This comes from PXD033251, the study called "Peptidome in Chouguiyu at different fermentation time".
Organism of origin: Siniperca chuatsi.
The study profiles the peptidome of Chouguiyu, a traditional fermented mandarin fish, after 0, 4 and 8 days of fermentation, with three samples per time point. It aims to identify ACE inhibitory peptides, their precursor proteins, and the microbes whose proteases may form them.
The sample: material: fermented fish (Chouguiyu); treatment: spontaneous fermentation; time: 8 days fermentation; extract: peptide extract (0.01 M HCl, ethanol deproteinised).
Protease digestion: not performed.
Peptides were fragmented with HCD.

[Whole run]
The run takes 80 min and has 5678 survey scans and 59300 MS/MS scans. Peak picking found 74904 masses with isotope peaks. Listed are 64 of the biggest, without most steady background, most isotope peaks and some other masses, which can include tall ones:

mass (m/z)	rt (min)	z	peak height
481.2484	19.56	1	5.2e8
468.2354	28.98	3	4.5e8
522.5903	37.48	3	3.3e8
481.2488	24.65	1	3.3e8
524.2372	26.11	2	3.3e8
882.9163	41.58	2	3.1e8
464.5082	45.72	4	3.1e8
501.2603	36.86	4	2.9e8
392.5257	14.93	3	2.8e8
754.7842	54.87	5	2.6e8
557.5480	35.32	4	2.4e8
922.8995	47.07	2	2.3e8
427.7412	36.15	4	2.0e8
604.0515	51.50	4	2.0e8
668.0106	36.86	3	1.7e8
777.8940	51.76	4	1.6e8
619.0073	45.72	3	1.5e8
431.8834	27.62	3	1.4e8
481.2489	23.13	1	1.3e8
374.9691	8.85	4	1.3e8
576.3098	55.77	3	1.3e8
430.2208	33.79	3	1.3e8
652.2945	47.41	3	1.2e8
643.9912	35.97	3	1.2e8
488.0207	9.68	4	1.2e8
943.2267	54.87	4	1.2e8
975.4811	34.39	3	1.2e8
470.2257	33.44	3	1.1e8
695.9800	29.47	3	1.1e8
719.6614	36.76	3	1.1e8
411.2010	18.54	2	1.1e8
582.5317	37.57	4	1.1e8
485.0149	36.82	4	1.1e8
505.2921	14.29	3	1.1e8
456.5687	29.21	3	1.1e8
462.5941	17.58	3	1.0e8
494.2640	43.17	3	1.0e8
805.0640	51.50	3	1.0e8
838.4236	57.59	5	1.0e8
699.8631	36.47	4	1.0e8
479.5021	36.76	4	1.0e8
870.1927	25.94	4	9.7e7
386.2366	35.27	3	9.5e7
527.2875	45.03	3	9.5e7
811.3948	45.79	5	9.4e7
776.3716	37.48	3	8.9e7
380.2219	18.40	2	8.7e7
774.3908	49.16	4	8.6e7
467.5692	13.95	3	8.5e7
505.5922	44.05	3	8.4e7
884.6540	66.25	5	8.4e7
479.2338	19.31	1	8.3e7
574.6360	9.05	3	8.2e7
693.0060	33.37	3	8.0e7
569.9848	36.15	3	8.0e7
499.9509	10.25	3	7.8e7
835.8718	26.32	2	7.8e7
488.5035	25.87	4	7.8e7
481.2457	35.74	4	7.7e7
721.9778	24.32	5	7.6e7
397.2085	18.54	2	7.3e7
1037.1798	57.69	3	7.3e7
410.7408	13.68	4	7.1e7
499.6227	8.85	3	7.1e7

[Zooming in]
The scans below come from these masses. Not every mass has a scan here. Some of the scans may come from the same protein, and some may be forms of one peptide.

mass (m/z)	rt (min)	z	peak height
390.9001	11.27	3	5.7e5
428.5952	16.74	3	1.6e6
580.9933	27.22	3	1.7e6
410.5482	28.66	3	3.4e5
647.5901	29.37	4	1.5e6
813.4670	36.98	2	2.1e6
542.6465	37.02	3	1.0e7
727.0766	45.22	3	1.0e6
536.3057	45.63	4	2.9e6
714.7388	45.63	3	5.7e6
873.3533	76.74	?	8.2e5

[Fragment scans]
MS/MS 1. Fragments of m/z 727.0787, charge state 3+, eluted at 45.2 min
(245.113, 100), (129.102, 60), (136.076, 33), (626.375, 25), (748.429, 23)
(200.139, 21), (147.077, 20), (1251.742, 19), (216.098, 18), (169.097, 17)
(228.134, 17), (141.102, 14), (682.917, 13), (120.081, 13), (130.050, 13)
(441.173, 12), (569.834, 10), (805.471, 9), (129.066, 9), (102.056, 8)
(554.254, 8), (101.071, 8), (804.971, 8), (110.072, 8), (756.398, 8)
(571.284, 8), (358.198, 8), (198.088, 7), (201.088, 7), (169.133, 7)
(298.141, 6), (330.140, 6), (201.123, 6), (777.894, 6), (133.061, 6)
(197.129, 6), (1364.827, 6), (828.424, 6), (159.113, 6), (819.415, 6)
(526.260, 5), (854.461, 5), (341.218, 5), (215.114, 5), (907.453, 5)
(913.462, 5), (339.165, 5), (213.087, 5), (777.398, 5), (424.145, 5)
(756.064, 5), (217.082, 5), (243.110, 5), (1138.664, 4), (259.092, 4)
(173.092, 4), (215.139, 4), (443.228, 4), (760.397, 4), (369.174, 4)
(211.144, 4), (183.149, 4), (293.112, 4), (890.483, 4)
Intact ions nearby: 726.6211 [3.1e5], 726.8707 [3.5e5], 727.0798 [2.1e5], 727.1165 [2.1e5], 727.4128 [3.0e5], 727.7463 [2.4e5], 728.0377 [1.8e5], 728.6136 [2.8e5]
Peptide candidates:
#1 GASQNIIPASTGAAKAVGKVIPE (prob. 90%)
Source protein: Glyceraldehyde-3-phosphate dehydrogenase (D7RF66, Siniperca chuatsi)
Peak labels:
(245.113, 100) y2, (129.102, 60) none, (136.076, 33) none, (626.375, 25) none, (748.429, 23) y16^2
(200.139, 21) none, (147.077, 20) none, (1251.742, 19) none, (216.098, 18) b3, (169.097, 17) none
(228.134, 17) internal AVG, (141.102, 14) none, (682.917, 13) none, (120.081, 13) none, (130.050, 13) y1-H2O
(441.173, 12) b5-NH3, (569.834, 10) none, (805.471, 9) y17^2 M+1, (129.066, 9) b2, (102.056, 8) imm(E)
(554.254, 8) b6-NH3, (101.071, 8) a2, (804.971, 8) y17^2, (110.072, 8) none, (756.398, 8) none
(571.284, 8) b6, (358.198, 8) y3, (198.088, 7) b3-H2O, (201.088, 7) none, (169.133, 7) none
(298.141, 6) none, (330.140, 6) internal SQN, (201.123, 6) none, (777.894, 6) none, (133.061, 6) none
(197.129, 6) none, (1364.827, 6) none, (828.424, 6) none, (159.113, 6) none, (819.415, 6) none
(526.260, 5) none, (854.461, 5) none, (341.218, 5) internal NII, (215.114, 5) none, (907.453, 5) none
(913.462, 5) none, (339.165, 5) none, (213.087, 5) none, (777.398, 5) none, (424.145, 5) none
(756.064, 5) none, (217.082, 5) none, (243.110, 5) none, (1138.664, 4) none, (259.092, 4) none
(173.092, 4) none, (215.139, 4) none, (443.228, 4) internal SQNI, (760.397, 4) none, (369.174, 4) none
(211.144, 4) none, (183.149, 4) none, (293.112, 4) none, (890.483, 4) none

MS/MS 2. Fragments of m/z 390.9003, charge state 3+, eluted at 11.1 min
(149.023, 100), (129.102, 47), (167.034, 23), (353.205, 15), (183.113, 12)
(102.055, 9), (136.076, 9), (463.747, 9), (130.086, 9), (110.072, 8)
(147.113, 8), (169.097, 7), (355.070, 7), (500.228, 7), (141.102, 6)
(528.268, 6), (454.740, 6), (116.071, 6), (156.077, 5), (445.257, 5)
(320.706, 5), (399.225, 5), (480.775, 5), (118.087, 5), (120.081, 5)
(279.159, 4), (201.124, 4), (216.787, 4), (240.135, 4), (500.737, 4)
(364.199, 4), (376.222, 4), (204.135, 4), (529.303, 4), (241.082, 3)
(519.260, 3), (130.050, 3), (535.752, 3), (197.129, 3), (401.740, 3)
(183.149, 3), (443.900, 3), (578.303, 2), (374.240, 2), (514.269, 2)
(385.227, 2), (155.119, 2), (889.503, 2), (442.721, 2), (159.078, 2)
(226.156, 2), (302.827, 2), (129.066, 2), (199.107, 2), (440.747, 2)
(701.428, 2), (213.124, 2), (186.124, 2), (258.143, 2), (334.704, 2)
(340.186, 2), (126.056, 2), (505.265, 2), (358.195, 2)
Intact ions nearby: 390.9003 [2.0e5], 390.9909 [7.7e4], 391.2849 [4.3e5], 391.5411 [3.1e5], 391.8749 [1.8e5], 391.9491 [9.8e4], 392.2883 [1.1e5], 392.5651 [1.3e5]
Peptide candidates:
#1 IPASTGAAKAVGK (prob. 90%)
Source protein: Glyceraldehyde-3-phosphate dehydrogenase (D7RF66, Siniperca chuatsi)
Peak labels:
(149.023, 100) none, (129.102, 47) y1-H2O, (167.034, 23) none, (353.205, 15) y12^3, (183.113, 12) none
(102.055, 9) none, (136.076, 9) none, (463.747, 9) none, (130.086, 9) y1-NH3, (110.072, 8) none
(147.113, 8) y1, (169.097, 7) none, (355.070, 7) none, (500.228, 7) none, (141.102, 6) none
(528.268, 6) none, (454.740, 6) none, (116.071, 6) none, (156.077, 5) none, (445.257, 5) y10^2
(320.706, 5) none, (399.225, 5) b9^2, (480.775, 5) y11^2, (118.087, 5) none, (120.081, 5) none
(279.159, 4) none, (201.124, 4) none, (216.787, 4) none, (240.135, 4) none, (500.737, 4) none
(364.199, 4) none, (376.222, 4) none, (204.135, 4) y2, (529.303, 4) y12^2, (241.082, 3) none
(519.260, 3) none, (130.050, 3) none, (535.752, 3) none, (197.129, 3) none, (401.740, 3) y9^2
(183.149, 3) a2, (443.900, 3) none, (578.303, 2) none, (374.240, 2) y4, (514.269, 2) none
(385.227, 2) precursor-NH3^3, (155.119, 2) none, (889.503, 2) y10, (442.721, 2) none, (159.078, 2) none
(226.156, 2) none, (302.827, 2) none, (129.066, 2) none, (199.107, 2) none, (440.747, 2) none
(701.428, 2) y8, (213.124, 2) none, (186.124, 2) y2-H2O, (258.143, 2) none, (334.704, 2) none
(340.186, 2) none, (126.056, 2) none, (505.265, 2) none, (358.195, 2) none

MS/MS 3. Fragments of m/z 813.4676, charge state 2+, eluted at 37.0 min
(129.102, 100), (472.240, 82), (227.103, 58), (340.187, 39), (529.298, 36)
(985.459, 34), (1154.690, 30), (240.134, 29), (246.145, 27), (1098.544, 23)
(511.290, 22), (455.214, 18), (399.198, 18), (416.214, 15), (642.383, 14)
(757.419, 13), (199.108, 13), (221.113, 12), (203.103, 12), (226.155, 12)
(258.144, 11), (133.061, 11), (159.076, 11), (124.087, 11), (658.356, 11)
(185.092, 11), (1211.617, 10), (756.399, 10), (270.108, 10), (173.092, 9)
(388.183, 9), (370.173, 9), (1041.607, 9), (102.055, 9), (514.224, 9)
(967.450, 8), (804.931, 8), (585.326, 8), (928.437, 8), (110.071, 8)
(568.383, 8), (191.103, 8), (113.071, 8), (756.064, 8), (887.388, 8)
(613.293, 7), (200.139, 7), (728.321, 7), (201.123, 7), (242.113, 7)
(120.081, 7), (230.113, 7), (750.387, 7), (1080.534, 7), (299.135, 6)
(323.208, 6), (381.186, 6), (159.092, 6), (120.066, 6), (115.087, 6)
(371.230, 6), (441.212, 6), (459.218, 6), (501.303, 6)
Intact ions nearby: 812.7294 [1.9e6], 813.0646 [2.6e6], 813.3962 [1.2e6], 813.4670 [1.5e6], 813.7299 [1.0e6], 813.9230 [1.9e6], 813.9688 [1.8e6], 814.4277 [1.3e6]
Peptide candidates:
#1 ASTGAAKAVGKVIPELN (prob. 99%)
Source protein: Glyceraldehyde-3-phosphate dehydrogenase (D7RF66, Siniperca chuatsi)
Peak labels:
(129.102, 100) none, (472.240, 82) y4, (227.103, 58) none, (340.187, 39) internal IPE, (529.298, 36) none
(985.459, 34) none, (1154.690, 30) b13, (240.134, 29) none, (246.145, 27) y2, (1098.544, 23) none
(511.290, 22) none, (455.214, 18) y4-NH3, (399.198, 18) none, (416.214, 15) none, (642.383, 14) none
(757.419, 13) b9, (199.108, 13) none, (221.113, 12) none, (203.103, 12) none, (226.155, 12) none
(258.144, 11) none, (133.061, 11) y1, (159.076, 11) b2, (124.087, 11) none, (658.356, 11) b8
(185.092, 11) none, (1211.617, 10) none, (756.399, 10) none, (270.108, 10) none, (173.092, 9) none
(388.183, 9) b5, (370.173, 9) b5-H2O, (1041.607, 9) b12, (102.055, 9) imm(E), (514.224, 9) none
(967.450, 8) none, (804.931, 8) none, (585.326, 8) y5, (928.437, 8) none, (110.071, 8) none
(568.383, 8) none, (191.103, 8) none, (113.071, 8) none, (756.064, 8) none, (887.388, 8) none
(613.293, 7) none, (200.139, 7) none, (728.321, 7) none, (201.123, 7) none, (242.113, 7) b3-H2O
(120.081, 7) none, (230.113, 7) internal TGA, (750.387, 7) none, (1080.534, 7) none, (299.135, 6) b4-H2O
(323.208, 6) none, (381.186, 6) none, (159.092, 6) none, (120.066, 6) none, (115.087, 6) none
(371.230, 6) none, (441.212, 6) b6-H2O, (459.218, 6) b6, (501.303, 6) none

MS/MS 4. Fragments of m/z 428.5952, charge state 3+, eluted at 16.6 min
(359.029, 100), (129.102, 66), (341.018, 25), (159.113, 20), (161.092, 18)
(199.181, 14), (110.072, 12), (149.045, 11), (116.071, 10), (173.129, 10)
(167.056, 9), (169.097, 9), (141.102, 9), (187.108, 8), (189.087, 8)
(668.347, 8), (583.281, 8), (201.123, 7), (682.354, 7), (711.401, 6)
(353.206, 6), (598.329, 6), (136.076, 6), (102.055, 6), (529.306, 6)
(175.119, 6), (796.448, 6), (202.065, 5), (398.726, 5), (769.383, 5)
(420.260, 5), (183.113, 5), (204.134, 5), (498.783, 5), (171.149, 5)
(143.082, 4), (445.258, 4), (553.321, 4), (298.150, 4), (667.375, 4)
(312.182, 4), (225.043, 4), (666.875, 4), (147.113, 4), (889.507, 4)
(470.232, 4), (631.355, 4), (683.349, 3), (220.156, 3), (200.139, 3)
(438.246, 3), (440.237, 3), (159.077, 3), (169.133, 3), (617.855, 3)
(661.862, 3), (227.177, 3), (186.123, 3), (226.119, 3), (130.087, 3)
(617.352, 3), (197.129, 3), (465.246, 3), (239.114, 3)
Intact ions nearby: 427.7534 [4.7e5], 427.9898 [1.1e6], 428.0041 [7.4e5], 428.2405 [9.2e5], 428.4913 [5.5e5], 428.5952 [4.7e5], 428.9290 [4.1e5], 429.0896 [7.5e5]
Compared with scan 2, this peptide measures about 113.08 Da heavier. Shared peaks include scan 2's y1, y2, y10, y10^2, y12^2 and y12^3.
Peptide candidates:
#1 IIPASTGAAKAVGK (prob. 90%)
Source protein: Glyceraldehyde-3-phosphate dehydrogenase (D7RF66, Siniperca chuatsi)
Peak labels:
(359.029, 100) none, (129.102, 66) y1-H2O, (341.018, 25) none, (159.113, 20) none, (161.092, 18) none
(199.181, 14) a2, (110.072, 12) none, (149.045, 11) none, (116.071, 10) none, (173.129, 10) none
(167.056, 9) none, (169.097, 9) none, (141.102, 9) none, (187.108, 8) y2-NH3, (189.087, 8) none
(668.347, 8) none, (583.281, 8) none, (201.123, 7) none, (682.354, 7) none, (711.401, 6) b8
(353.206, 6) y12^3, (598.329, 6) none, (136.076, 6) none, (102.055, 6) none, (529.306, 6) y12^2
(175.119, 6) none, (796.448, 6) none, (202.065, 5) none, (398.726, 5) none, (769.383, 5) none
(420.260, 5) none, (183.113, 5) none, (204.134, 5) y2, (498.783, 5) none, (171.149, 5) none
(143.082, 4) none, (445.258, 4) y10^2, (553.321, 4) none, (298.150, 4) none, (667.375, 4) none
(312.182, 4) none, (225.043, 4) none, (666.875, 4) none, (147.113, 4) y1, (889.507, 4) y10
(470.232, 4) none, (631.355, 4) none, (683.349, 3) none, (220.156, 3) none, (200.139, 3) none
(438.246, 3) none, (440.237, 3) none, (159.077, 3) none, (169.133, 3) none, (617.855, 3) none
(661.862, 3) none, (227.177, 3) b2, (186.123, 3) y2-H2O, (226.119, 3) none, (130.087, 3) y1-NH3
(617.352, 3) none, (197.129, 3) none, (465.246, 3) none, (239.114, 3) none

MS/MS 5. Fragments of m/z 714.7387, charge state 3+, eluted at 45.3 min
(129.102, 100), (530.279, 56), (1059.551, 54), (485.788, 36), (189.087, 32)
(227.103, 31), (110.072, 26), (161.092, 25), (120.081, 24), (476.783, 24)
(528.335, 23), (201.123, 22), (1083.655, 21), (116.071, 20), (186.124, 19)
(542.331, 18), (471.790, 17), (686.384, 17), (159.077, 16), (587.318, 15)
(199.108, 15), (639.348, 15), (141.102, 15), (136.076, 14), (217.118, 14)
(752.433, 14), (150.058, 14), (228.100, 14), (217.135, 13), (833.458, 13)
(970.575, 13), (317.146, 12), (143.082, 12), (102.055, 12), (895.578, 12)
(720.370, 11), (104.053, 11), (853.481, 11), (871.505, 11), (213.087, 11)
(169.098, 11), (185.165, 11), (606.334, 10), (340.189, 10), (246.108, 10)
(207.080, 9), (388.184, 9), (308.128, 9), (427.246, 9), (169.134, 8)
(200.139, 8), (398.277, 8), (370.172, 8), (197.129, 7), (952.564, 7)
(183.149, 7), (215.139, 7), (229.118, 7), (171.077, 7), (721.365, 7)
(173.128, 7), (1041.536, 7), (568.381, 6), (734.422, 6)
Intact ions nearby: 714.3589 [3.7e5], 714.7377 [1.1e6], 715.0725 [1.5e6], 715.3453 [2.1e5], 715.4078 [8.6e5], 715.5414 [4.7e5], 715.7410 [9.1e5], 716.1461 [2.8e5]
Peptide candidates:
#1 STGAAKAVGKVIPELNGKLTGM (prob. 99%)
Source protein: Glyceraldehyde-3-phosphate dehydrogenase (D7RF66, Siniperca chuatsi)
Peak labels:
(129.102, 100) none, (530.279, 56) y10^2, (1059.551, 54) y10, (485.788, 36) b11^2, (189.087, 32) b2
(227.103, 31) internal PE, (110.072, 26) none, (161.092, 25) a2, (120.081, 24) none, (476.783, 24) b11-H2O^2
(528.335, 23) none, (201.123, 22) none, (1083.655, 21) b12, (116.071, 20) none, (186.124, 19) internal GK
(542.331, 18) b12^2, (471.790, 17) none, (686.384, 17) b8, (159.077, 16) internal TG, (587.318, 15) b7
(199.108, 15) internal PE-CO, (639.348, 15) internal PELNGK, (141.102, 15) none, (136.076, 14) none, (217.118, 14) none
(752.433, 14) none, (150.058, 14) y1, (228.100, 14) b3-H2O, (217.135, 13) none, (833.458, 13) y8
(970.575, 13) b11, (317.146, 12) b4, (143.082, 12) internal AA, (102.055, 12) imm(E), (895.578, 12) none
(720.370, 11) y7, (104.053, 11) imm(M), (853.481, 11) none, (871.505, 11) b10, (213.087, 11) none
(169.098, 11) none, (185.165, 11) none, (606.334, 10) y6, (340.189, 10) internal IPE, (246.108, 10) b3
(207.080, 9) y2, (388.184, 9) b5, (308.128, 9) y3, (427.246, 9) b10-H2O^2, (169.134, 8) none
(200.139, 8) internal AK, (398.277, 8) internal GKVI, (370.172, 8) b5-H2O, (197.129, 7) internal LT-H2O, (952.564, 7) b11-H2O
(183.149, 7) none, (215.139, 7) internal LT, (229.118, 7) none, (171.077, 7) b2-H2O, (721.365, 7) none
(173.128, 7) none, (1041.536, 7) y10-H2O, (568.381, 6) none, (734.422, 6) none

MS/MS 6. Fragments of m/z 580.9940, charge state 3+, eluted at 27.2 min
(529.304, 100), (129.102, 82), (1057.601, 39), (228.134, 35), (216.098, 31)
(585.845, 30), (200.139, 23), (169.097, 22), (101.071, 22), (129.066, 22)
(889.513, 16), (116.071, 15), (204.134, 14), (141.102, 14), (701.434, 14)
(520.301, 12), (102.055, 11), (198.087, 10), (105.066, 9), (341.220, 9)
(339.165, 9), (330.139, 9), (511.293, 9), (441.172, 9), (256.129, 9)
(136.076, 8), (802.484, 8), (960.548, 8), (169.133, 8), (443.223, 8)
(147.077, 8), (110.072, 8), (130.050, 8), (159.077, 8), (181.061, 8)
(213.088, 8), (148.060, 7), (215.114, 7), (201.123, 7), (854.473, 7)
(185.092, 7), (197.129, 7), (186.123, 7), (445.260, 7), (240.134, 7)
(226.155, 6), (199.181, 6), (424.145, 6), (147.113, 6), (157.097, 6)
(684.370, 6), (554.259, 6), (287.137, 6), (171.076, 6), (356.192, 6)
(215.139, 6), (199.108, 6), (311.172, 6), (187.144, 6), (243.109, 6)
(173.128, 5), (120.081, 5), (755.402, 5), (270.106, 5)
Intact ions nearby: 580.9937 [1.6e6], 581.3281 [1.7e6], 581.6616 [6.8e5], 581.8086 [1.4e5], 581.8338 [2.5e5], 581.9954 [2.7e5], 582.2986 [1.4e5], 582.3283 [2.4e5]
Relative to scan 1, this peptide measures about 438.25 Da lighter. Shared peaks include that scan's b2 and b3. Moved by the same mass, divided by the ion's charge: scan 1's y16^2 to 529.304 (y12^2 here), y17^2 to 585.845 (y13^2 here).
Peptide candidates:
#1 GASQNIIPASTGAAKAVGK (prob. 99%)
Source protein: Glyceraldehyde-3-phosphate dehydrogenase (D7RF66, Siniperca chuatsi)
Peak labels:
(529.304, 100) y12^2, (129.102, 82) y1-H2O, (1057.601, 39) y12, (228.134, 35) internal NI, (216.098, 31) b3
(585.845, 30) y13^2, (200.139, 23) internal AK, (169.097, 22) internal PA, (101.071, 22) a2, (129.066, 22) b2
(889.513, 16) y10, (116.071, 15) none, (204.134, 14) y2, (141.102, 14) internal PA-CO, (701.434, 14) y8
(520.301, 12) y12-H2O^2, (102.055, 11) none, (198.087, 10) b3-H2O, (105.066, 9) none, (341.220, 9) internal NII
(339.165, 9) none, (330.139, 9) internal SQN, (511.293, 9) none, (441.172, 9) b5-NH3, (256.129, 9) internal PAS
(136.076, 8) none, (802.484, 8) y9, (960.548, 8) y11, (169.133, 8) none, (443.223, 8) internal SQNI
(147.077, 8) none, (110.072, 8) none, (130.050, 8) none, (159.077, 8) internal AS, (181.061, 8) none
(213.088, 8) none, (148.060, 7) none, (215.114, 7) internal QN-CO, (201.123, 7) none, (854.473, 7) none
(185.092, 7) none, (197.129, 7) none, (186.123, 7) y2-H2O, (445.260, 7) y10^2, (240.134, 7) none
(226.155, 6) none, (199.181, 6) none, (424.145, 6) none, (147.113, 6) y1, (157.097, 6) internal VG
(684.370, 6) b7, (554.259, 6) b6-NH3, (287.137, 6) internal ASQ, (171.076, 6) none, (356.192, 6) internal QNI
(215.139, 6) none, (199.108, 6) none, (311.172, 6) none, (187.144, 6) none, (243.109, 6) internal QN
(173.128, 5) none, (120.081, 5) none, (755.402, 5) none, (270.106, 5) none

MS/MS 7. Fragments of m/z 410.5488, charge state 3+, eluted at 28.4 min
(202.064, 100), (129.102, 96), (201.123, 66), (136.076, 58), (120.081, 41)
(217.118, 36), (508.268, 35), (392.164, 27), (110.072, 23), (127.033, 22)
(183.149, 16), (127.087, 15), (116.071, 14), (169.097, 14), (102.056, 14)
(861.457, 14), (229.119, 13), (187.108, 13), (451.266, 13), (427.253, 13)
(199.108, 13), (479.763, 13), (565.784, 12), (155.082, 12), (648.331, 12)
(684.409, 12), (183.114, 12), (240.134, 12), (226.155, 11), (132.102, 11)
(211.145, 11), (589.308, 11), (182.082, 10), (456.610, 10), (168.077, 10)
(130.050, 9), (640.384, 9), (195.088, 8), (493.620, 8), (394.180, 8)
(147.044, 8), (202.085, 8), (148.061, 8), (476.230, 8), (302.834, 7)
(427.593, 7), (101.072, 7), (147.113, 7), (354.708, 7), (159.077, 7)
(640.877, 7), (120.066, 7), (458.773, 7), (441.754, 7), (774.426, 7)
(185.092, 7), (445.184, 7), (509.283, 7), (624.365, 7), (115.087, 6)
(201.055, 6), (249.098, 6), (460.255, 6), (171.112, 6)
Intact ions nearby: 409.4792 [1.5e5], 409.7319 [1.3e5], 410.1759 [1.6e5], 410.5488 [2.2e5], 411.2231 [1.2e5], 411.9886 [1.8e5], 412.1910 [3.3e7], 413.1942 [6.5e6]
Peptide candidates:
#1 VDGPSGKLWRD (prob. 90%)
Source protein: Glyceraldehyde-3-phosphate dehydrogenase (D7RF66, Siniperca chuatsi)
Peak labels:
(202.064, 100) none, (129.102, 96) none, (201.123, 66) none, (136.076, 58) none, (120.081, 41) none
(217.118, 36) none, (508.268, 35) y9^2, (392.164, 27) none, (110.072, 23) none, (127.033, 22) none
(183.149, 16) none, (127.087, 15) none, (116.071, 14) none, (169.097, 14) none, (102.056, 14) none
(861.457, 14) y7, (229.119, 13) none, (187.108, 13) a2, (451.266, 13) none, (427.253, 13) none
(199.108, 13) none, (479.763, 13) y8^2, (565.784, 12) y10^2, (155.082, 12) none, (648.331, 12) none
(684.409, 12) none, (183.114, 12) none, (240.134, 12) none, (226.155, 11) none, (132.102, 11) none
(211.145, 11) none, (589.308, 11) y4, (182.082, 10) none, (456.610, 10) none, (168.077, 10) none
(130.050, 9) none, (640.384, 9) none, (195.088, 8) none, (493.620, 8) none, (394.180, 8) none
(147.044, 8) none, (202.085, 8) none, (148.061, 8) none, (476.230, 8) y3, (302.834, 7) none
(427.593, 7) none, (101.072, 7) none, (147.113, 7) none, (354.708, 7) none, (159.077, 7) none
(640.877, 7) none, (120.066, 7) none, (458.773, 7) none, (441.754, 7) none, (774.426, 7) y6
(185.092, 7) none, (445.184, 7) none, (509.283, 7) none, (624.365, 7) none, (115.087, 6) none
(201.055, 6) none, (249.098, 6) none, (460.255, 6) none, (171.112, 6) none

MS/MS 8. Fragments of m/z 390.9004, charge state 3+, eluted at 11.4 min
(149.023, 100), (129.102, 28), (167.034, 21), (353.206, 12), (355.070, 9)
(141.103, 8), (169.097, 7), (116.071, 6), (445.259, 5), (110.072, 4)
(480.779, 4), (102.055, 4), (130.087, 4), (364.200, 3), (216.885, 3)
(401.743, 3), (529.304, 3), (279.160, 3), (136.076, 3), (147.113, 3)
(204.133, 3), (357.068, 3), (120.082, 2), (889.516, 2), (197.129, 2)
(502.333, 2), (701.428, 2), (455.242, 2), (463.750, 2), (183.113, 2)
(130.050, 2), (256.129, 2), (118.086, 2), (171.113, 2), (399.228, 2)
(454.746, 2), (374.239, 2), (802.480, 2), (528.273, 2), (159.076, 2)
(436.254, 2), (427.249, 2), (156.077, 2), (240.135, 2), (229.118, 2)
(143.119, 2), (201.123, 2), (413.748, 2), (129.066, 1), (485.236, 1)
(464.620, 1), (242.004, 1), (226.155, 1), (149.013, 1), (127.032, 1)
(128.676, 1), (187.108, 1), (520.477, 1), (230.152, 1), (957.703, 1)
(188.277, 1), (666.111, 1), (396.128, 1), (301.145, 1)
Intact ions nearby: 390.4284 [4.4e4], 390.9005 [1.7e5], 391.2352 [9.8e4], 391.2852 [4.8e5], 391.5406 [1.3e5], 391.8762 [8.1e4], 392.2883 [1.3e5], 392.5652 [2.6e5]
The same precursor as scan 2 and at about the same time. The peaks in common include that scan's y4, y8, y9^2, y10, y10^2, y11^2, y12^2 and y12^3.
Peptide candidates:
#1 IPASTGAAKAVGK (prob. 90%)
Source protein: Glyceraldehyde-3-phosphate dehydrogenase (D7RF66, Siniperca chuatsi)
Peak labels:
(149.023, 100) none, (129.102, 28) y1-H2O, (167.034, 21) none, (353.206, 12) y12^3, (355.070, 9) none
(141.103, 8) none, (169.097, 7) none, (116.071, 6) none, (445.259, 5) y10^2, (110.072, 4) none
(480.779, 4) y11^2, (102.055, 4) none, (130.087, 4) y1-NH3, (364.200, 3) none, (216.885, 3) none
(401.743, 3) y9^2, (529.304, 3) y12^2, (279.160, 3) none, (136.076, 3) none, (147.113, 3) y1
(204.133, 3) y2, (357.068, 3) none, (120.082, 2) none, (889.516, 2) y10, (197.129, 2) none
(502.333, 2) y5, (701.428, 2) y8, (455.242, 2) none, (463.750, 2) none, (183.113, 2) none
(130.050, 2) none, (256.129, 2) none, (118.086, 2) none, (171.113, 2) none, (399.228, 2) b9^2
(454.746, 2) none, (374.239, 2) y4, (802.480, 2) y9, (528.273, 2) none, (159.076, 2) none
(436.254, 2) y10-H2O^2, (427.249, 2) none, (156.077, 2) none, (240.135, 2) none, (229.118, 2) none
(143.119, 2) none, (201.123, 2) none, (413.748, 2) none, (129.066, 1) none, (485.236, 1) none
(464.620, 1) none, (242.004, 1) none, (226.155, 1) none, (149.013, 1) none, (127.032, 1) none
(128.676, 1) none, (187.108, 1) y2-NH3, (520.477, 1) none, (230.152, 1) none, (957.703, 1) none
(188.277, 1) none, (666.111, 1) none, (396.128, 1) none, (301.145, 1) none

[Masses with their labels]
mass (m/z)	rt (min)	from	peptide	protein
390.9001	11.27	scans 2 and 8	IPASTGAAKAVGK	Glyceraldehyde-3-phosphate dehydrogenase (D7RF66)
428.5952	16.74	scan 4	IIPASTGAAKAVGK	Glyceraldehyde-3-phosphate dehydrogenase (D7RF66)
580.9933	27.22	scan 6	GASQNIIPASTGAAKAVGK	Glyceraldehyde-3-phosphate dehydrogenase (D7RF66)
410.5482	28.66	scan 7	VDGPSGKLWRD	Glyceraldehyde-3-phosphate dehydrogenase (D7RF66)
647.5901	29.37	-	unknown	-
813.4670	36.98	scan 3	ASTGAAKAVGKVIPELN	Glyceraldehyde-3-phosphate dehydrogenase (D7RF66)
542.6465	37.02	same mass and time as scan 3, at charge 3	ASTGAAKAVGKVIPELN	Glyceraldehyde-3-phosphate dehydrogenase (D7RF66)
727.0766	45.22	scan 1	GASQNIIPASTGAAKAVGKVIPE	Glyceraldehyde-3-phosphate dehydrogenase (D7RF66)
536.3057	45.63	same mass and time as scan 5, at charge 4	STGAAKAVGKVIPELNGKLTGM	Glyceraldehyde-3-phosphate dehydrogenase (D7RF66)
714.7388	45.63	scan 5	STGAAKAVGKVIPELNGKLTGM	Glyceraldehyde-3-phosphate dehydrogenase (D7RF66)
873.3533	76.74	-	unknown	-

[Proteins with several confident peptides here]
- Scans 1, 2, 3, 4, 5, 6, 7 and 8: 7 peptides of Glyceraldehyde-3-phosphate dehydrogenase (D7RF66, Siniperca chuatsi). These scans cover residues 186-196 and 199-229 of its 333 residues.